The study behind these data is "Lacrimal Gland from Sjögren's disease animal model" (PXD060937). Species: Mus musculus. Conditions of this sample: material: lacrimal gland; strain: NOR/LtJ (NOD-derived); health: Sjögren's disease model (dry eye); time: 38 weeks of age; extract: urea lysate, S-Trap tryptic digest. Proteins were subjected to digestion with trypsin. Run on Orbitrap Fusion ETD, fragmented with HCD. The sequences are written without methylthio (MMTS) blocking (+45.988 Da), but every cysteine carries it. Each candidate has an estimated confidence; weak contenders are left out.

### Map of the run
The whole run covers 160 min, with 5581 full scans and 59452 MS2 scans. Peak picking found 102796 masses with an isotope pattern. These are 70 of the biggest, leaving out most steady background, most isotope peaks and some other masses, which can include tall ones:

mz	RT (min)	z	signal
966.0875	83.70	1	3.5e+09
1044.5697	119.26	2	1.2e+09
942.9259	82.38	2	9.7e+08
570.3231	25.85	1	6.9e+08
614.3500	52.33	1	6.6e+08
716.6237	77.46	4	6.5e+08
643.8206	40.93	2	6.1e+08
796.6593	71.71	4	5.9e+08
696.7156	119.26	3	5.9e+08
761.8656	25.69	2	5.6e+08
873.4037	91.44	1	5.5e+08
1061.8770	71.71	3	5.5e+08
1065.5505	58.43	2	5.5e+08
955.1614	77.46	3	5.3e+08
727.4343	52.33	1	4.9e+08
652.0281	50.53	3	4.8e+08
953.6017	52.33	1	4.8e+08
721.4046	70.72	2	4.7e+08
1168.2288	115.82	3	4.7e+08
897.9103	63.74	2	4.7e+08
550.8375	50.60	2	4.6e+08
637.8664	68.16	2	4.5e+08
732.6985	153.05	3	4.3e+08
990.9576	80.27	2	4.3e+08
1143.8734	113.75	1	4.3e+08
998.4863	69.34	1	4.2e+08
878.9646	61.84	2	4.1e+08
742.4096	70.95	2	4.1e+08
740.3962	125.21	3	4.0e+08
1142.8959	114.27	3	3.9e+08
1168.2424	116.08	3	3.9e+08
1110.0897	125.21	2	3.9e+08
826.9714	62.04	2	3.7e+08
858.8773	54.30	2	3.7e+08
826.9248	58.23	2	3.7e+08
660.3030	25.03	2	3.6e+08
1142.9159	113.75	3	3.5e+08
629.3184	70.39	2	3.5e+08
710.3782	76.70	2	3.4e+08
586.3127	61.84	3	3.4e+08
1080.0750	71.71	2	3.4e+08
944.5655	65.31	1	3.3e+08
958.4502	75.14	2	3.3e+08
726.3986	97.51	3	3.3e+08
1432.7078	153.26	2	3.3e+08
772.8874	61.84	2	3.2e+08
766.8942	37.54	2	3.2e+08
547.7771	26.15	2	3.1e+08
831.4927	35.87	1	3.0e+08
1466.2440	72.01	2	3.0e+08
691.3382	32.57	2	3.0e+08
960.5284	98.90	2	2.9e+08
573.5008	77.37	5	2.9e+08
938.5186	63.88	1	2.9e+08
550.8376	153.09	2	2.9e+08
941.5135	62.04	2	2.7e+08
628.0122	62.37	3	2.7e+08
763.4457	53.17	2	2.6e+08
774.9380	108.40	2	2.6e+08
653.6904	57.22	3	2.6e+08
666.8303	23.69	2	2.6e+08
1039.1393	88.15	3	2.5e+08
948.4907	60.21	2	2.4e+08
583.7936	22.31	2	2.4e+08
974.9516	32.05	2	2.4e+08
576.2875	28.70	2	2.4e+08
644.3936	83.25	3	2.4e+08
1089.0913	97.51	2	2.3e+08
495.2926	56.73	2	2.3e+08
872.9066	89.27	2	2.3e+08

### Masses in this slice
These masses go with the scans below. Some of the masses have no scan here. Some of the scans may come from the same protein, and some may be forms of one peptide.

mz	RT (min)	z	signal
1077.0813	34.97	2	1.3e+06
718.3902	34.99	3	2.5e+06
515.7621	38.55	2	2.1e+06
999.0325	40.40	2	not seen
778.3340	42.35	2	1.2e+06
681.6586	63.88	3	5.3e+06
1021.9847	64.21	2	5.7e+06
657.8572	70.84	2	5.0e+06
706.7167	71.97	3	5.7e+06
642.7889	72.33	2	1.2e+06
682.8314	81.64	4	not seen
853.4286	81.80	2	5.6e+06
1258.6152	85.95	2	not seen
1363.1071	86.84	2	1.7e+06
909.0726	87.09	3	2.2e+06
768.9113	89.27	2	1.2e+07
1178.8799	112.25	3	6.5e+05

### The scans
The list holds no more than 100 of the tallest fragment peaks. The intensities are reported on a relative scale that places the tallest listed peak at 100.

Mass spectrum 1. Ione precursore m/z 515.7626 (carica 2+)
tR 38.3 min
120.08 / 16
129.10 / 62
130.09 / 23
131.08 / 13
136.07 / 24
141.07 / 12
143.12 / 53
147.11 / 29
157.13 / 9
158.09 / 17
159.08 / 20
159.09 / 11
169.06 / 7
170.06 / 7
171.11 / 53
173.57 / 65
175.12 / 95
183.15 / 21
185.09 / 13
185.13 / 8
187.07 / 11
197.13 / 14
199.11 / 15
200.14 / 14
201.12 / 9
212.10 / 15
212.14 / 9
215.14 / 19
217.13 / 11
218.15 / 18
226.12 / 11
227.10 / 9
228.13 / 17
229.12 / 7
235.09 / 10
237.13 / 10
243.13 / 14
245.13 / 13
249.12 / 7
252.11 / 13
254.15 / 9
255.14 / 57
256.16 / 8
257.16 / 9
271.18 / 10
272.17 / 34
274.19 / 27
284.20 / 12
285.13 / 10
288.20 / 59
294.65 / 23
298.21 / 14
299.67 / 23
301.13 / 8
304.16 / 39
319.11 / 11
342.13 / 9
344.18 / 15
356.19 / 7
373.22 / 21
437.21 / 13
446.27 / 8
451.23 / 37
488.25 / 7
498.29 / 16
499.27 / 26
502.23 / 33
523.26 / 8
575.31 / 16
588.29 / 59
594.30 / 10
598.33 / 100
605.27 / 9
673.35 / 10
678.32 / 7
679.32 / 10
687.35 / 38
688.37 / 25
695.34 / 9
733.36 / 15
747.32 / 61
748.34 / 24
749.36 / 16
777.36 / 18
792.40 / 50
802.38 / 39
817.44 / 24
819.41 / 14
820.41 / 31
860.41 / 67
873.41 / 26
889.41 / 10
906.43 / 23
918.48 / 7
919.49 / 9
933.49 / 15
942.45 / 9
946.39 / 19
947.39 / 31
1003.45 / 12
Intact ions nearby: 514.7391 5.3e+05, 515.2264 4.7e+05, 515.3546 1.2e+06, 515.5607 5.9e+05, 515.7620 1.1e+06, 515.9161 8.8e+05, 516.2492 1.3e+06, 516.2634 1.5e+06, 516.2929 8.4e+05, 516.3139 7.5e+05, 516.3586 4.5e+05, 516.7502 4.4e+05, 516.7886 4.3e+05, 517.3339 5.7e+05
Peak assignments: 175.12 -> y1 +R, 373.22 -> y3 +PT, 598.33 -> y5 +PQ, 299.67 -> y5++, 747.32 -> y6 +C, 860.41 -> y7 +L, 171.11 -> b2 +AV, 284.20 -> b3 +L, 158.09 -> y1-NH3, 356.19 -> y3-NH3, 942.45 -> y8-NH3, 143.12 -> a2
Proposed sequence: AVLCPQPTR
Probability: 98%

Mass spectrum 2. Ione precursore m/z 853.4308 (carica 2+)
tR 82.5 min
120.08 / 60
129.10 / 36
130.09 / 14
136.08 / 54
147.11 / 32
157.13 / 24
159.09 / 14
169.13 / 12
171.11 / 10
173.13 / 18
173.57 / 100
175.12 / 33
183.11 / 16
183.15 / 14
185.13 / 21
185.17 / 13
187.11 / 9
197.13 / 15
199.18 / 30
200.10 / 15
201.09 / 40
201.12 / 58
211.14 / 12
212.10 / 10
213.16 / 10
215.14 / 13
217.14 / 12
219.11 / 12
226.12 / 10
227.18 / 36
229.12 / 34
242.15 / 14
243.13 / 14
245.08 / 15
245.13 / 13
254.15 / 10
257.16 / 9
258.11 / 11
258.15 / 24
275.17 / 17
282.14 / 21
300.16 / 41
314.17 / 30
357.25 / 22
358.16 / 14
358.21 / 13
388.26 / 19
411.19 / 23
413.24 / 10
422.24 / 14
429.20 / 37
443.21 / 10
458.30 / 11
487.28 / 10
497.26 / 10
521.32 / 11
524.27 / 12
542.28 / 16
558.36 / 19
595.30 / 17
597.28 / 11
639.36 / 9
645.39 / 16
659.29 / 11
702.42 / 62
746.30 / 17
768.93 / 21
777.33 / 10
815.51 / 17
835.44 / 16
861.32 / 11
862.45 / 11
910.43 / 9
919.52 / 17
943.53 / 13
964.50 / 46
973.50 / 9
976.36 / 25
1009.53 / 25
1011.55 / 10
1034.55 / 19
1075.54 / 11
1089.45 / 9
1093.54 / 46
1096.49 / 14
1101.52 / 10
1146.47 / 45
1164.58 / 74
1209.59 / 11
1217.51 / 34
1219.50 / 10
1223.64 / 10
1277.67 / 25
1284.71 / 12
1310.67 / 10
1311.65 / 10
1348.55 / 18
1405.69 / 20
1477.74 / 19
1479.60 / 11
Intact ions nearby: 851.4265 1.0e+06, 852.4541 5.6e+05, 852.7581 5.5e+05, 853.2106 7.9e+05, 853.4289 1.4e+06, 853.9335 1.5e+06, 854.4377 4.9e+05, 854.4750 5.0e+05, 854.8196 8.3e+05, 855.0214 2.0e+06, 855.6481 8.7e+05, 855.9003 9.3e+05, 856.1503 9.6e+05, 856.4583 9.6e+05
Peak assignments: 147.11 -> y1 +K, 275.17 -> y2 +Q, 388.26 -> y3 +I, 558.36 -> y5 +GL, 645.39 -> y6 +S, 702.42 -> y7 +G, 815.51 -> y8 +I, 964.50 -> y9 +C, 1093.54 -> y10 +E, 1164.58 -> y11 +A, 1277.67 -> y12 +L, 1477.74 -> y14 +AE, 229.12 -> b2 +EV, 300.16 -> b3 +A, 429.20 -> b4 +E, 542.28 -> b5 +L, 129.10 -> y1-H2O, 130.09 -> y1-NH3, 257.16 -> y2-H2O, 258.15 -> y2-NH3, 1075.54 -> y10-H2O, 282.14 -> b3-H2O, 411.19 -> b4-H2O, 524.27 -> b5-H2O, 201.12 -> a2, 314.17 -> AEL internal, 413.24 -> VAEL internal
Proposed sequence: EVAELAECIGSGLIQK
Probability: 99%

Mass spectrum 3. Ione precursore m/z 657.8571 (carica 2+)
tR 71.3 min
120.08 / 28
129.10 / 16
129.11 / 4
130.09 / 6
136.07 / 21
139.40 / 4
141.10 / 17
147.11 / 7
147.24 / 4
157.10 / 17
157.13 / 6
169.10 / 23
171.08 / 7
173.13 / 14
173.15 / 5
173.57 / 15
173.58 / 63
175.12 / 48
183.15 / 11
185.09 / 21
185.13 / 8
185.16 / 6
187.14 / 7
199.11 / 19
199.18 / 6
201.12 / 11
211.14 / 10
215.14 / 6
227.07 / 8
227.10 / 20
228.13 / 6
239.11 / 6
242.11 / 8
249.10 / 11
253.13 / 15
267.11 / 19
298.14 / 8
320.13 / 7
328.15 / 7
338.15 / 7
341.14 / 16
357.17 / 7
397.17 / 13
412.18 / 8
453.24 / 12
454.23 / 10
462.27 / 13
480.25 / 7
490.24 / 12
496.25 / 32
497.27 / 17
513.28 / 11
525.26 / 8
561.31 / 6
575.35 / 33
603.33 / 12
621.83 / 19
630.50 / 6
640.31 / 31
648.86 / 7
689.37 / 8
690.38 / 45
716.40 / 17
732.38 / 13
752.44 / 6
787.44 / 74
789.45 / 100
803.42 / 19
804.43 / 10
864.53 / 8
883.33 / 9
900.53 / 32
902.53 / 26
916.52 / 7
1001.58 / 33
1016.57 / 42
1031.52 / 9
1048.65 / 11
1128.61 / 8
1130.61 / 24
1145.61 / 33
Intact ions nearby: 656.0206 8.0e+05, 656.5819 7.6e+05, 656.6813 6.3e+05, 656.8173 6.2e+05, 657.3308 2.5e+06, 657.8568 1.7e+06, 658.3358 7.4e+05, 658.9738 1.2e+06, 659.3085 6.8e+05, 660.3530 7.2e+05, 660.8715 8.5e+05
Peak assignments: 175.12 -> y1 +R, 490.24 -> y3 +WE, 603.33 -> y4 +I, 716.40 -> y5 +L, 787.44 -> y6 +A, 900.53 -> y7 +I, 1001.58 -> y8 +T, 1130.61 -> y9 +E, 185.09 -> b2 +SP, 397.17 -> b4-H2O, 157.10 -> a2, 328.15 -> PET internal
Proposed sequence: SPETIALIWER
Probability: 99%

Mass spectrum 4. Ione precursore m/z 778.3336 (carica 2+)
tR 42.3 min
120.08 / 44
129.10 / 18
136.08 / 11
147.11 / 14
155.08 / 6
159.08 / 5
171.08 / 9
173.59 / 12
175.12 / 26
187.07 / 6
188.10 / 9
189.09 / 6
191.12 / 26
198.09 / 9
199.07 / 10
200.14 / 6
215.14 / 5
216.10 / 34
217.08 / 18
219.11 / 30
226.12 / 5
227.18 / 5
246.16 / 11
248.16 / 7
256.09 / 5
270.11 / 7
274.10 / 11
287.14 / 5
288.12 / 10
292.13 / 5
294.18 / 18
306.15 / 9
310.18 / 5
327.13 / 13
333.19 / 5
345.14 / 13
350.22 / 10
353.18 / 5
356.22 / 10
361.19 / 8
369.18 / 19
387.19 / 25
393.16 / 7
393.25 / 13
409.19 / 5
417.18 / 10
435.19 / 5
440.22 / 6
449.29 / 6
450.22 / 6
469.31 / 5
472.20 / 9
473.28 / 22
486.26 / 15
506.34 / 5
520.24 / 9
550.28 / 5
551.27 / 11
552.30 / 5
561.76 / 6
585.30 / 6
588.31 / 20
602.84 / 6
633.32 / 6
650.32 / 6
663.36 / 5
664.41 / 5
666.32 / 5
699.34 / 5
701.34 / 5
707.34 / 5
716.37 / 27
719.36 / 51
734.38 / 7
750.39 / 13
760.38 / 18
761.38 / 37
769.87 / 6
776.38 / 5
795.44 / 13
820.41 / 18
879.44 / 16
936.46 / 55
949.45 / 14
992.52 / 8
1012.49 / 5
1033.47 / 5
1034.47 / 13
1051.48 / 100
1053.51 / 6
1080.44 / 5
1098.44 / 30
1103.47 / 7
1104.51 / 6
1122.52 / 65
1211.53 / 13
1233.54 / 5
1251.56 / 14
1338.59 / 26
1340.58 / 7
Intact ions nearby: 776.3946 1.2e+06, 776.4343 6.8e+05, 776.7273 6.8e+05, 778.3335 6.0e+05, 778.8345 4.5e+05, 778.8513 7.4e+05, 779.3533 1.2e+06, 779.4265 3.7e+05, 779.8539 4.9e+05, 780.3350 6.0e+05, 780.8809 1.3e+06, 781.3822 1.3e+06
Peak assignments: 147.11 -> y1 +K, 248.16 -> y2 +T, 450.22 -> y4 +SD, 551.27 -> y5 +T, 719.36 -> y7 +PA, 820.41 -> y8 +T, 949.45 -> y9 +E, 1098.44 -> y10 +C, 1211.53 -> y11 +L, 1340.58 -> y12 +E, 216.10 -> b2 +NT, 345.14 -> b3 +E, 129.10 -> y1-H2O, 701.34 -> y7-H2O, 1080.44 -> y10-H2O, 198.09 -> b2-H2O, 199.07 -> b2-NH3, 327.13 -> b3-H2O, 440.22 -> b4-H2O, 188.10 -> a2, 472.20 -> PATSD internal
Proposed sequence: NTELCETPATSDTK
Probability: 99%

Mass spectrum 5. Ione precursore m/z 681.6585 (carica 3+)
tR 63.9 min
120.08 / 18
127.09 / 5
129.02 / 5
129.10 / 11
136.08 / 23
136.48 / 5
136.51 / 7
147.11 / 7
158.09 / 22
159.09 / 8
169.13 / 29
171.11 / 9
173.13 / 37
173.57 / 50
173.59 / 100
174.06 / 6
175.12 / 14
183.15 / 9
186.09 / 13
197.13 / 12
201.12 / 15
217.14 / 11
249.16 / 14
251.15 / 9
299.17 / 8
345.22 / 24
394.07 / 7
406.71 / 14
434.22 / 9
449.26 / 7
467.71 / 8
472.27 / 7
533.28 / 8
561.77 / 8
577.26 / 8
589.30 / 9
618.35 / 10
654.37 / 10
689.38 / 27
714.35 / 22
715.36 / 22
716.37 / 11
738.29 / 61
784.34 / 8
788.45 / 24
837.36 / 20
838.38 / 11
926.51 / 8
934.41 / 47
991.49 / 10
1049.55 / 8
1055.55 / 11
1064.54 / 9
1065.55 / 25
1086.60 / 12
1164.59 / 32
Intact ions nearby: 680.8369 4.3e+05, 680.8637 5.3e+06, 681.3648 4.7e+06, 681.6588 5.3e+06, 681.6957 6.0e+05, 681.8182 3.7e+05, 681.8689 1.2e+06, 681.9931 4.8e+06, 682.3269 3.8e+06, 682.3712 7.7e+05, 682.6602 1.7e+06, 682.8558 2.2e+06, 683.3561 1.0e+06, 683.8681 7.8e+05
Peak assignments: 175.12 -> y1 +R, 345.22 -> y3 +IG, 589.30 -> y5 +ED, 738.29 -> y6 +C, 837.36 -> y7 +V, 934.41 -> y8 +P, 467.71 -> y8++, 186.09 -> b2 +NA, 299.17 -> b3 +L, 991.49 -> b10-NH3, 158.09 -> a2, 394.07 -> CED internal
Proposed sequence: NALVSHLDGTTPVCEDIGR
Probability: 90%

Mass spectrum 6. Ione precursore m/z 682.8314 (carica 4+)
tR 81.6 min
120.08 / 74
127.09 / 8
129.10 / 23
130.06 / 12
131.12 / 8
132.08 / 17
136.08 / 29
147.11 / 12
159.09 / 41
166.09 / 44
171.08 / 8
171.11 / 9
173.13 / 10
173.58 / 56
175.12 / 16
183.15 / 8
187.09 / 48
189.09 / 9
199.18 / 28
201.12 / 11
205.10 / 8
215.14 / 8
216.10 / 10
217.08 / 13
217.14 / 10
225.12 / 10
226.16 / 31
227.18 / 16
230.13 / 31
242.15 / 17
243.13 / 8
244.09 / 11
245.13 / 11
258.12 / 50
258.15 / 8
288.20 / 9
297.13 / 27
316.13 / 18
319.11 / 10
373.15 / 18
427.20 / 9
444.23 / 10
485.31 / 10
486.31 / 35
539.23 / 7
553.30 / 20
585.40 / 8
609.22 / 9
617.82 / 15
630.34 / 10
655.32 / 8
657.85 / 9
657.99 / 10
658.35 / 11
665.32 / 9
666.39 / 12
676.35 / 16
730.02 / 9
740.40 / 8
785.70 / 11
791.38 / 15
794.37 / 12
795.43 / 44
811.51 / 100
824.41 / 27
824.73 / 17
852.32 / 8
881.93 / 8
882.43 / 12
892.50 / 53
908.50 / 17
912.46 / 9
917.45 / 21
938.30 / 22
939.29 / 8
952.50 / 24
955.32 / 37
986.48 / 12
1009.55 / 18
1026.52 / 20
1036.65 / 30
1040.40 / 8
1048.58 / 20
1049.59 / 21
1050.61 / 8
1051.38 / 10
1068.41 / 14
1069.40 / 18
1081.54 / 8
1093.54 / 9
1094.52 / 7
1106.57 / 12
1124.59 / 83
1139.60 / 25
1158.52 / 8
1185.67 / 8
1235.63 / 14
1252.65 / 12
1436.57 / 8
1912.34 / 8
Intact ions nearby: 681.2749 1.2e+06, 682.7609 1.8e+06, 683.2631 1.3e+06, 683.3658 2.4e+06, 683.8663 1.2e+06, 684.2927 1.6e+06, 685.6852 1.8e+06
Peak assignments: 175.12 -> y1 +R, 288.20 -> y2 +I, 585.40 -> y5 +LLA, 811.51 -> y7 +PE, 1036.65 -> y9 +PK, 657.85 -> y11++ +EC, 824.41 -> y14++ +FAD, 881.93 -> y15++ +D, 917.45 -> y16++ +A, 1093.54 -> y19++ +NTH, 791.38 -> y20+++ +W, 258.12 -> b2 +AW, 230.13 -> a2, 120.08 -> immonium F, 159.09 -> immonium W, 658.35 -> y11++ iso1, 882.43 -> y15++ iso1
Proposed sequence: AWVWNTHADFADECPKPELLAIR
Probability: 99%
Likely also present: IQDTIEITGTFK (2+), giving 147.11 -> y1, 242.15 -> b2, 553.30 -> y5, 795.43 -> y7, 1009.55 -> y9, 1124.59 -> y10

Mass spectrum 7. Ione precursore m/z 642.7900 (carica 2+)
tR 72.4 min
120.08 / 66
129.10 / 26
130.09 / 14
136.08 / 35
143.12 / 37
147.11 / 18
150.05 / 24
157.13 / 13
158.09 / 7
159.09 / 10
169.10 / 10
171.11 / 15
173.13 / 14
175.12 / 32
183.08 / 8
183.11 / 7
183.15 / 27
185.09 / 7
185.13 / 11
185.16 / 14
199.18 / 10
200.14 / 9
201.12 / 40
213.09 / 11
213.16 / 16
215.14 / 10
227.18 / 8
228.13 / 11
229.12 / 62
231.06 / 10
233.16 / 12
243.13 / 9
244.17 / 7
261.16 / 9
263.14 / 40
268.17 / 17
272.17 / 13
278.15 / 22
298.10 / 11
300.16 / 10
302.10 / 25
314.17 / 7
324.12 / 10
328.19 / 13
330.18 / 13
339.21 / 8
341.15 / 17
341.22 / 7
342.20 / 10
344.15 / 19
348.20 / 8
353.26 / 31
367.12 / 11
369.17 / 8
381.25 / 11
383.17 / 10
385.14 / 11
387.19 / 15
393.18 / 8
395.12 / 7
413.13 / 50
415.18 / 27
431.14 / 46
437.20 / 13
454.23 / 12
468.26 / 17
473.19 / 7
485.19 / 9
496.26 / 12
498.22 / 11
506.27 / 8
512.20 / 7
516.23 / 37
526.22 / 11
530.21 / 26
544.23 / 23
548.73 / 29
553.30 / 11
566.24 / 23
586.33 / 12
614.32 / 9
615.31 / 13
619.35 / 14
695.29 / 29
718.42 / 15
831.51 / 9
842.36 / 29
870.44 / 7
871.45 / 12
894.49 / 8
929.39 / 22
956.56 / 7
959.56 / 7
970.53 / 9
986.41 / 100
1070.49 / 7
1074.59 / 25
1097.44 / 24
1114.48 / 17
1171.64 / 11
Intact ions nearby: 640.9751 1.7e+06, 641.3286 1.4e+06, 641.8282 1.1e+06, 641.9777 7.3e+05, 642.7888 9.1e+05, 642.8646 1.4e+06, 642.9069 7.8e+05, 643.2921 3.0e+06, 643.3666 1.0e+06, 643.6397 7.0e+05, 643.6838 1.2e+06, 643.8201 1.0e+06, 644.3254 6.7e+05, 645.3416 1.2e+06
Peak assignments: 175.12 -> y1 +R, 324.12 -> y2 +C, 437.20 -> y3 +L, 566.24 -> y4 +E, 695.29 -> y5 +E, 842.36 -> y6 +F, 929.39 -> y7 +S, 986.41 -> y8 +G, 171.11 -> b2 +GL, 158.09 -> y1-NH3, 1097.44 -> y9-NH3, 548.73 -> y9-H2O++, 143.12 -> a2, 120.08 -> immonium F
Proposed sequence: GLQGSFEELCR
Probability: 99%

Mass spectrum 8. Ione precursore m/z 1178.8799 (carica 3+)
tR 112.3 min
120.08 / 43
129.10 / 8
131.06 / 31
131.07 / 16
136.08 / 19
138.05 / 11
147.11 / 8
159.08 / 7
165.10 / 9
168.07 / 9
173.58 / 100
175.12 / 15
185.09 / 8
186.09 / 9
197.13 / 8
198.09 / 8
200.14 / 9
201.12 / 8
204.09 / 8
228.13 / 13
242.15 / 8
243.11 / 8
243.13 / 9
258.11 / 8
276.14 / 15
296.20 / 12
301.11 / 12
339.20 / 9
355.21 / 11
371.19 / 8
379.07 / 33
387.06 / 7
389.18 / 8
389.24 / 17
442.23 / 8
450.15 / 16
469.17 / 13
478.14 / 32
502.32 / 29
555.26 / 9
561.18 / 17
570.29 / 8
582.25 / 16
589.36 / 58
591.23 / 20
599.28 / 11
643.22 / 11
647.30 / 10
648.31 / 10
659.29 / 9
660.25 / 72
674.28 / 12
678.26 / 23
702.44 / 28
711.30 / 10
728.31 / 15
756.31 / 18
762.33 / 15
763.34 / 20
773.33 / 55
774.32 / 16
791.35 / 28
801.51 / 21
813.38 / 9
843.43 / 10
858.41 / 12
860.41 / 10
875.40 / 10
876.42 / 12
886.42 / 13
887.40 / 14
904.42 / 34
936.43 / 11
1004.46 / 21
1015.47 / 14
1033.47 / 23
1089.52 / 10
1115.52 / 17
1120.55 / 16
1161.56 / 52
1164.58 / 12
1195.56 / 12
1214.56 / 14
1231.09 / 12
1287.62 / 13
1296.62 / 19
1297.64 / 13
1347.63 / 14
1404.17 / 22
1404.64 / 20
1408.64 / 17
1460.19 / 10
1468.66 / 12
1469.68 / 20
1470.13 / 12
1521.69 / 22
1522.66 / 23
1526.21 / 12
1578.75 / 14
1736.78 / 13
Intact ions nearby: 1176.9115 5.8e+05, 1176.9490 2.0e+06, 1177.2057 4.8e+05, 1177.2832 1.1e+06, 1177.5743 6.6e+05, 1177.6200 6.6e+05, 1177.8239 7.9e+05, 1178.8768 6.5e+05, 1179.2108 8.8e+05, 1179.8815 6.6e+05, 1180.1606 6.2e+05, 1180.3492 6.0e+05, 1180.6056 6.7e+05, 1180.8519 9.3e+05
Peak assignments: 147.11 -> y1 +K, 647.30 -> y5, 762.33 -> y6 +D, 875.40 -> y7 +L, 1004.46 -> y8 +E, 1521.69 -> y13, 1195.56 -> y21++, 1231.09 -> y22++ +A, 1296.62 -> y23++ +M, 1404.17 -> y25++ +NT, 1468.66 -> y26++ +E, 186.09 -> b3 +GGA, 243.11 -> b4 +G, 599.28 -> b7 +ENL, 728.31 -> b8 +E, 129.10 -> y1-H2O, 1287.62 -> y23-H2O++, 469.17 -> b6-NH3, 582.25 -> b7-NH3, 711.30 -> b8-NH3, 120.08 -> immonium F
Proposed sequence: GGAGENLENTMAAFQ[+0.9840]HAVTIGTDMLELDCHITK
Probability: 30%
Lower-ranked matches: GGAGENLENTMAAFQHAVTIGTDMLELDCHITK selected as M+1 (5%)
Deamidation and a 13C precursor both add about 1 Da.

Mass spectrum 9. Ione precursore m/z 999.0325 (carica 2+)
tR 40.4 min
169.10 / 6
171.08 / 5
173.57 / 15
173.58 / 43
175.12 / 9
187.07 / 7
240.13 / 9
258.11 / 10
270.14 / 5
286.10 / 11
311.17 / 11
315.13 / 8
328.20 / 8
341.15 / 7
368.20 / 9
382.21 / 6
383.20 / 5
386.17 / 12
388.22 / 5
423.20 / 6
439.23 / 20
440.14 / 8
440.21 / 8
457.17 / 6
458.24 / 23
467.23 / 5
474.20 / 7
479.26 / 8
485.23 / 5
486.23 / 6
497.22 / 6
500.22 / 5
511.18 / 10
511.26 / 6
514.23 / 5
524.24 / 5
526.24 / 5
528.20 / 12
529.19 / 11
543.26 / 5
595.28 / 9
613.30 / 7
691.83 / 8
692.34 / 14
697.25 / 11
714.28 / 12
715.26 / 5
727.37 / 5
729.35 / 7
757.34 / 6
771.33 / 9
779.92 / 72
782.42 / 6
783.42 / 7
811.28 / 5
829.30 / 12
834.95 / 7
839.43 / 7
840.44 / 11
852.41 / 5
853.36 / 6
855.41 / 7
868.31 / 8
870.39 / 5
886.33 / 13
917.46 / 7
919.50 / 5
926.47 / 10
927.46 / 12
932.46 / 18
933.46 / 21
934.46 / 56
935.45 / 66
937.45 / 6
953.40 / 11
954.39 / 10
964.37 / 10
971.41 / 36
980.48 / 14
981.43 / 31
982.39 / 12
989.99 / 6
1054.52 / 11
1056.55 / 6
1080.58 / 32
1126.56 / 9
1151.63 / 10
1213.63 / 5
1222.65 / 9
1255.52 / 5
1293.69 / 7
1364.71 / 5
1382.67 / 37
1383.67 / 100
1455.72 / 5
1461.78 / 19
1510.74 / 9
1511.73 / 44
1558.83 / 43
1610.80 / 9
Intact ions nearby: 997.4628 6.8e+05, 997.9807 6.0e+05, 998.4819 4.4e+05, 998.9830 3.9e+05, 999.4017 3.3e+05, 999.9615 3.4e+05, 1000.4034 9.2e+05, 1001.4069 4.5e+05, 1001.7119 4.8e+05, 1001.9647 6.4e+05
Peak assignments: 175.12 -> y1 +R, 1080.58 -> y12, 1151.63 -> y13 +A, 1222.65 -> y14 +A, 1293.69 -> y15 +A, 1364.71 -> y16 +A, 1461.78 -> y17 +P, 1558.83 -> y18 +P, 779.92 -> y18++, 169.10 -> b2 +AP, 240.13 -> b3 +A, 311.17 -> b4 +A, 439.23 -> b5 +Q, 834.95 -> y19-H2O++
Proposed sequence: APAAQPPAAAAPSAVGSPAAAPR
Probability: 99%

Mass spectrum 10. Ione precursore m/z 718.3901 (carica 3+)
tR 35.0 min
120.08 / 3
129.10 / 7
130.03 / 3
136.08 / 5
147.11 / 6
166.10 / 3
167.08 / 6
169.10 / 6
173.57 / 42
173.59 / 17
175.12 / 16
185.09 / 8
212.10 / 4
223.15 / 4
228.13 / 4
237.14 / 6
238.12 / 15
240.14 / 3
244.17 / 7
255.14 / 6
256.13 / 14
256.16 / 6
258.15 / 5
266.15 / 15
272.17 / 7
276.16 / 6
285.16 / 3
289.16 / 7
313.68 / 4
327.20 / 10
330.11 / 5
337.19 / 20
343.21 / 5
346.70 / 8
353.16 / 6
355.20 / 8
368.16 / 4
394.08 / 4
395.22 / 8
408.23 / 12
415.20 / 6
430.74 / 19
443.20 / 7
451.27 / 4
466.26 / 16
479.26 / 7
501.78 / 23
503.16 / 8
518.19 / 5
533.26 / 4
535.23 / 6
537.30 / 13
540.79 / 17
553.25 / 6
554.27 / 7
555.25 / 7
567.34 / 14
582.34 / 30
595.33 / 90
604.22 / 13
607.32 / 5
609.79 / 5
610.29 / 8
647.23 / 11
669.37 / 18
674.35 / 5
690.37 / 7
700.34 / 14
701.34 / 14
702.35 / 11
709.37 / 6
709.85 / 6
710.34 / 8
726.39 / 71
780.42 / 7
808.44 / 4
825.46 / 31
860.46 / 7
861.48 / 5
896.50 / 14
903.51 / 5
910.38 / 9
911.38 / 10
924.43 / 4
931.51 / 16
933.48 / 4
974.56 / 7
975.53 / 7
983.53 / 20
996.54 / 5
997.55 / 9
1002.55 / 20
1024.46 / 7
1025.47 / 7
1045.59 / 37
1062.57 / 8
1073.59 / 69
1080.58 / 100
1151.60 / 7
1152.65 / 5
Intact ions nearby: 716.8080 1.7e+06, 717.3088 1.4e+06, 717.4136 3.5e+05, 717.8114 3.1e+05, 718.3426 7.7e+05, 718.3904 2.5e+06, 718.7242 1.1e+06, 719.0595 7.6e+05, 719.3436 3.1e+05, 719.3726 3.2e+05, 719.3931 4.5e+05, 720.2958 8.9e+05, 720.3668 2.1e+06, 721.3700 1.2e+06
Compared with scan 9, the neutral mass is about 156.10 Da heavier. Shared peaks include that scan's y1 and y12. Moved by the same mass: that scan's b5 to 595.33 (b6 here).
Peak assignments: 175.12 -> y1 +R, 272.17 -> y2 +P, 343.21 -> y3 +A, 582.34 -> y6 +PAA, 669.37 -> y7 +S, 726.39 -> y8 +G, 825.46 -> y9 +V, 896.50 -> y10 +A, 983.53 -> y11 +S, 1080.58 -> y12 +P, 540.79 -> y12++, 595.33 -> b6, 346.70 -> b7++ +P, 395.22 -> b8++ +P, 430.74 -> b9++ +A, 931.51 -> b10 +A, 466.26 -> b10++, 1002.55 -> b11 +A, 501.78 -> b11++, 1073.59 -> b12 +A, 537.30 -> b12++, 255.14 -> y2-NH3, 709.37 -> y8-NH3, 1062.57 -> y12-H2O, 289.16 -> b6-H2O++, 567.34 -> a6, 974.56 -> a11, 1045.59 -> a12, 167.08 -> PS-H2O internal, 169.10 -> AP internal, 185.09 -> PS internal, 228.13 -> AVG internal, 238.12 -> APS-H2O internal, 240.14 -> APA internal, 256.13 -> APS internal, 258.15 -> SAV internal, 266.15 -> PPA internal, 337.19 -> PPAA internal, 355.20 -> PSAV internal, 408.23 -> PPAAA internal, 479.26 -> PPAAAA internal
Proposed sequence: RAPAAQPPAAAAPSAVGSPAAAPR
Probability: 99%

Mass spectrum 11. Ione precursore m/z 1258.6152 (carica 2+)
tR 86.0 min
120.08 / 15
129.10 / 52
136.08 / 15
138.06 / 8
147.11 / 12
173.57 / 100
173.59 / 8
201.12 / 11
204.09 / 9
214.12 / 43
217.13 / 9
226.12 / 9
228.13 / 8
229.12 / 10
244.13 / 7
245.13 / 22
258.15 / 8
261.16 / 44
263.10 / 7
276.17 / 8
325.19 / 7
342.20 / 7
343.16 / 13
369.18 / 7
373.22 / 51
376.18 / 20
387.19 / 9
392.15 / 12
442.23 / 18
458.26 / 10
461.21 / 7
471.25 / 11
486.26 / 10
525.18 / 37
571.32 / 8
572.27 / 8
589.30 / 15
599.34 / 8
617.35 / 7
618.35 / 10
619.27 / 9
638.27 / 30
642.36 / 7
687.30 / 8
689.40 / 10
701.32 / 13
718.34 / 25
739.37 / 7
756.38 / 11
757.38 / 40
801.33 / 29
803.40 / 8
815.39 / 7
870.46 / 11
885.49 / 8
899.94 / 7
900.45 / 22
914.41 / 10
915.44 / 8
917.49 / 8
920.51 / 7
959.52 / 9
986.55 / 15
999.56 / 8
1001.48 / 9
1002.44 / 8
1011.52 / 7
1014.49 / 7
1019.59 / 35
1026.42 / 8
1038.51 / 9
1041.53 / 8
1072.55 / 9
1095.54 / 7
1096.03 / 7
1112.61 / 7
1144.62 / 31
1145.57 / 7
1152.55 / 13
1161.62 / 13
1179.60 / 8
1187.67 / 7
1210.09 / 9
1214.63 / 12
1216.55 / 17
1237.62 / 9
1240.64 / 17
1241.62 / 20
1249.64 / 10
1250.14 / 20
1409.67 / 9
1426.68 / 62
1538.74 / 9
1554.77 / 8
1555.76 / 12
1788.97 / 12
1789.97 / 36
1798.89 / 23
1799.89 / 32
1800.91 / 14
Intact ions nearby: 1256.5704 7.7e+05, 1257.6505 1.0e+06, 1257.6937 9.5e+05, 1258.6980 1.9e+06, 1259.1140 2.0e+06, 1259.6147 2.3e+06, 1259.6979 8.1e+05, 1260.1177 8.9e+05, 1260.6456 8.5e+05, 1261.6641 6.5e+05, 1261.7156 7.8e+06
Peak assignments: 147.11 -> y1 +K, 261.16 -> y2 +N, 376.18 -> y3 +D, 525.18 -> y4 +C, 638.27 -> y5 +L, 801.33 -> y6 +Y, 914.41 -> y7 +L, 1216.55 -> y10 +NTS, 1426.68 -> y12 +PI, 1554.77 -> y13 +K, 1798.89 -> y15 +PF, 899.94 -> y15++, 214.12 -> b2 +VN, 442.23 -> b4 +ID, 589.30 -> b5 +F, 718.34 -> b6 +E, 129.10 -> y1-H2O, 244.13 -> y2-NH3, 572.27 -> b5-NH3, 701.32 -> b6-NH3, 1072.55 -> b9-H2O, 325.19 -> PIN internal, 343.16 -> NID internal, 373.22 -> PFK internal, 392.15 -> DFE internal, 120.08 -> immonium F, 136.08 -> immonium Y, 1799.89 -> y15 iso1
Proposed sequence: VNIDFEPFKPINTSLYLCDNK
Probability: 99%

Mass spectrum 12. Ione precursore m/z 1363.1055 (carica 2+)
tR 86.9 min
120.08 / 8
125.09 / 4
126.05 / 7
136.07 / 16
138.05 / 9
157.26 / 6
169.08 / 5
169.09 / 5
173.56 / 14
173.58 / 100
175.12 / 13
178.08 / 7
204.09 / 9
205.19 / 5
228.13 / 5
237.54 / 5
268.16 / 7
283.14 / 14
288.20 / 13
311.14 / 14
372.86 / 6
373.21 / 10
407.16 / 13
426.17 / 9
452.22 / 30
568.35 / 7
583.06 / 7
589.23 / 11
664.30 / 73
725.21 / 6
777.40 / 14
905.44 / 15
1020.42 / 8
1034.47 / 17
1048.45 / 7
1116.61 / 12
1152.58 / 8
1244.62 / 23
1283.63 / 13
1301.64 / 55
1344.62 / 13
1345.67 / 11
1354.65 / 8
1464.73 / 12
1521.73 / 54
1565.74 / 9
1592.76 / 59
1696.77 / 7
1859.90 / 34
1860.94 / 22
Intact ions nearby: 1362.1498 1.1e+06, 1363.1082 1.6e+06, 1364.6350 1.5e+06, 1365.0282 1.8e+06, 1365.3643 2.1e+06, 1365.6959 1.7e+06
Peak assignments: 175.12 -> y1 +R, 452.22 -> y3 +YN, 664.30 -> y5 +PD, 777.40 -> y6 +L, 905.44 -> y7 +Q, 1034.47 -> y8 +E, 1244.62 -> y10 +PI, 1301.64 -> y11 +G, 1464.73 -> y12 +Y, 1521.73 -> y13 +G, 1592.76 -> y14 +A, 1859.90 -> y17 +PAV, 311.14 -> b2 +YF, 589.23 -> b4 +YD, 1283.63 -> y11-H2O, 283.14 -> a2, 169.09 -> PA internal, 228.13 -> VAG internal, 268.16 -> PAV internal, 407.16 -> YDQ internal, 120.08 -> immonium F, 136.07 -> immonium Y
Proposed sequence: YFYDQCPAVAGYGPIEQLPDYNR
Probability: 99%

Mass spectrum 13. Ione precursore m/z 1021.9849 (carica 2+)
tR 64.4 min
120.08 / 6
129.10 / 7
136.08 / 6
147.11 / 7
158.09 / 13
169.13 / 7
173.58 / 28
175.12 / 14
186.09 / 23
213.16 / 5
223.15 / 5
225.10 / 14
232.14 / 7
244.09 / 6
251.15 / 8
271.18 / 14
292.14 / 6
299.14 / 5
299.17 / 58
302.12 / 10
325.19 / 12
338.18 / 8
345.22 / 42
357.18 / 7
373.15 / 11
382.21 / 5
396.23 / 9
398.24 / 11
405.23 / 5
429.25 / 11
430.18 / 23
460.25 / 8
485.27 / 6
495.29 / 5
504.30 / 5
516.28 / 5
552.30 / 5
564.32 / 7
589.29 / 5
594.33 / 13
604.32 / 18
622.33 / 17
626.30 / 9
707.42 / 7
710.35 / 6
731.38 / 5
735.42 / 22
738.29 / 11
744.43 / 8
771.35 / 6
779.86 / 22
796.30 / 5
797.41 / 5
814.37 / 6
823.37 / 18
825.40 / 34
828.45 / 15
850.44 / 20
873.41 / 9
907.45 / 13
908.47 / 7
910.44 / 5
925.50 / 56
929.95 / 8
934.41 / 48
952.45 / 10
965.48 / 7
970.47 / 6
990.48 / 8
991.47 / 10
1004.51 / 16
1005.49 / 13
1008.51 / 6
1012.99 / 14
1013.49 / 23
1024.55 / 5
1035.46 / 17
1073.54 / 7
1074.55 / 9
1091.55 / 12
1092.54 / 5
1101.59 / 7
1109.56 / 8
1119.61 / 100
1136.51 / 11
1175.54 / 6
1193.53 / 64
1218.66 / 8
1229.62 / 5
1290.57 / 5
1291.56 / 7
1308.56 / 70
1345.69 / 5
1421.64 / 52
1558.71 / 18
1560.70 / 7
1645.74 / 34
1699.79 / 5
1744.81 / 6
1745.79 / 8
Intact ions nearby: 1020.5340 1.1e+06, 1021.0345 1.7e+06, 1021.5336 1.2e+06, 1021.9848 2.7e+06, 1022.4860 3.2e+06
Same neutral mass as scan 5, at another charge and at about the same time. The peaks in common include scan 5's b2, b3, y1, y3, y5, y6 and y8.
Peak assignments: 175.12 -> y1 +R, 232.14 -> y2 +G, 345.22 -> y3 +I, 460.25 -> y4 +D, 589.29 -> y5 +E, 738.29 -> y6 +C, 934.41 -> y8 +PV, 1035.46 -> y9 +T, 1136.51 -> y10 +T, 1193.53 -> y11 +G, 1308.56 -> y12 +D, 1421.64 -> y13 +L, 1558.71 -> y14 +H, 779.86 -> y14++, 1645.74 -> y15 +S, 823.37 -> y15++, 1744.81 -> y16 +V, 186.09 -> b2 +NA, 299.17 -> b3 +L, 398.24 -> b4 +V, 485.27 -> b5 +S, 622.33 -> b6 +H, 735.42 -> b7 +L, 850.44 -> b8 +D, 1008.51 -> b10 +GT, 1109.56 -> b11 +T, 771.35 -> y14-NH3++, 814.37 -> y15-H2O++, 604.32 -> b6-H2O, 1091.55 -> b11-H2O, 1092.54 -> b11-NH3, 158.09 -> a2, 271.18 -> a3, 594.33 -> a6, 707.42 -> a7, 1012.99 -> precursor-H2O++, 213.16 -> LV internal, 223.15 -> HL-CO internal, 225.10 -> SH internal, 251.15 -> HL internal, 338.18 -> SHL internal, 357.18 -> GTTP internal, 1013.49 -> precursor-H2O++ iso1
Proposed sequence: NALVSHLDGTTPVCEDIGR
Probability: 99%

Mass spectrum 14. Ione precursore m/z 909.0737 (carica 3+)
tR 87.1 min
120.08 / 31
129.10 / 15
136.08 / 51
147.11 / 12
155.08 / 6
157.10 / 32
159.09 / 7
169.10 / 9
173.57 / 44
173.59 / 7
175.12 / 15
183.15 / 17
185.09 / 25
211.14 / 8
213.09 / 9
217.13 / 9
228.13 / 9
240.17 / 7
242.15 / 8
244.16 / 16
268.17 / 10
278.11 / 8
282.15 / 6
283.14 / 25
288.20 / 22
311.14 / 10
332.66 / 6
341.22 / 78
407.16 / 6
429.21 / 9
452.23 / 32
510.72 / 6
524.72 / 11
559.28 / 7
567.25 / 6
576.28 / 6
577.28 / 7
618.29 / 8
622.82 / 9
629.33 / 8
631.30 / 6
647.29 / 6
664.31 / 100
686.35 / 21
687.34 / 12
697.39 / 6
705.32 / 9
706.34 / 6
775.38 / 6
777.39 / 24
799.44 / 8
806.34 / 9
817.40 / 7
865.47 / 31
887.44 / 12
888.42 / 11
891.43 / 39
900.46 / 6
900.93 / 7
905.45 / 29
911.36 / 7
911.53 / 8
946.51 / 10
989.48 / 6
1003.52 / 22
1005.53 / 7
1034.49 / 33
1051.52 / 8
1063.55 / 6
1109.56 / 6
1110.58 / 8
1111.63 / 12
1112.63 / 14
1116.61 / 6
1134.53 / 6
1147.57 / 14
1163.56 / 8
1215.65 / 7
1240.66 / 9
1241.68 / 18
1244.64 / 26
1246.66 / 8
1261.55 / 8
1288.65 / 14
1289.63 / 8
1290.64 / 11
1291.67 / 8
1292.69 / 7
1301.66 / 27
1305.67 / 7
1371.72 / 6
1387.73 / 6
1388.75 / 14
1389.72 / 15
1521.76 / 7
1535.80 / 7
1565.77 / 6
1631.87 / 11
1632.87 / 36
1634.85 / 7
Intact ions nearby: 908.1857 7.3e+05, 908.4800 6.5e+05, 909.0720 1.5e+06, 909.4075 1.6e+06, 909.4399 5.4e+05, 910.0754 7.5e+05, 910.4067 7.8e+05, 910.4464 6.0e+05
Same neutral mass as scan 12, at another charge and at about the same time. The peaks in common include that scan's y3, y5, y6, y7, y8, y10, y11 and y13.
Peak assignments: 175.12 -> y1 +R, 452.23 -> y3 +YN, 567.25 -> y4 +D, 664.31 -> y5 +P, 332.66 -> y5++, 777.39 -> y6 +L, 905.45 -> y7 +Q, 1034.49 -> y8 +E, 1147.57 -> y9 +I, 1244.64 -> y10 +P, 622.82 -> y10++, 1301.66 -> y11 +G, 1521.76 -> y13 +GY, 311.14 -> b2 +YF, 647.29 -> y5-NH3, 887.44 -> y7-H2O, 888.42 -> y7-NH3, 283.14 -> a2, 228.13 -> VAG internal, 242.15 -> AVA internal, 268.17 -> PAV internal, 278.11 -> GYG internal, 407.16 -> YDQ internal, 120.08 -> immonium F, 136.08 -> immonium Y
Proposed sequence: YFYDQCPAVAGYGPIEQLPDYNR
Probability: 99%

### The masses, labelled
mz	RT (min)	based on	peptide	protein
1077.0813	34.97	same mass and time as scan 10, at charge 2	RAPAAQPPAAAAPSAVGSPAAAPR	Chchd2
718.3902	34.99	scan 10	RAPAAQPPAAAAPSAVGSPAAAPR	Chchd2
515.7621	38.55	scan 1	AVLCPQPTR	Rac2
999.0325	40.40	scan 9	APAAQPPAAAAPSAVGSPAAAPR	Chchd2
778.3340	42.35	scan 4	NTELCETPATSDTK	Ubxn4
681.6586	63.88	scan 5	NALVSHLDGTTPVCEDIGR	Uqcrc1
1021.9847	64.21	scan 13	NALVSHLDGTTPVCEDIGR	Uqcrc1
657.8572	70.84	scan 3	SPETIALIWER	Acss1
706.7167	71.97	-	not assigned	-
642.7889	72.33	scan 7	GLQGSFEELCR	Acsl1
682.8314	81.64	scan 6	AWVWNTHADFADECPKPELLAIR	Ranbp1
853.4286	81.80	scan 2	EVAELAECIGSGLIQK	Acsl1
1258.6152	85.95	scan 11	VNIDFEPFKPINTSLYLCDNK	Etf1
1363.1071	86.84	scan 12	YFYDQCPAVAGYGPIEQLPDYNR	Uqcrc1
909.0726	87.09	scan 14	YFYDQCPAVAGYGPIEQLPDYNR	Uqcrc1
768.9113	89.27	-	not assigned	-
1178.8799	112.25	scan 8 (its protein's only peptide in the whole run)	GGAGENLENTMAAFQ[+0.9840]HAVTIGTDMLELDCHITK (only a guess)	Gdpd1, if the peptide is right (rests on one peptide)

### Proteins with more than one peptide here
- Scans 2 and 7: 2 peptides of Long-chain-fatty-acid--CoA ligase 1 (Acsl1, P41216). These scans cover residues 126-141 and 617-627 of its 699 residues.
- Scans 5, 12, 13 and 14: 2 peptides of Cytochrome b-c1 complex subunit 1, mitochondrial (Uqcrc1, Q9CZ13). These scans cover residues 397-415 and 448-470 of its 480 residues.
- Scans 9 and 10: 2 peptides of Coiled-coil-helix-coiled-coil-helix domain-containing protein 2 (Chchd2, Q9D1L0). These scans cover residues 28-51 of its 153 residues.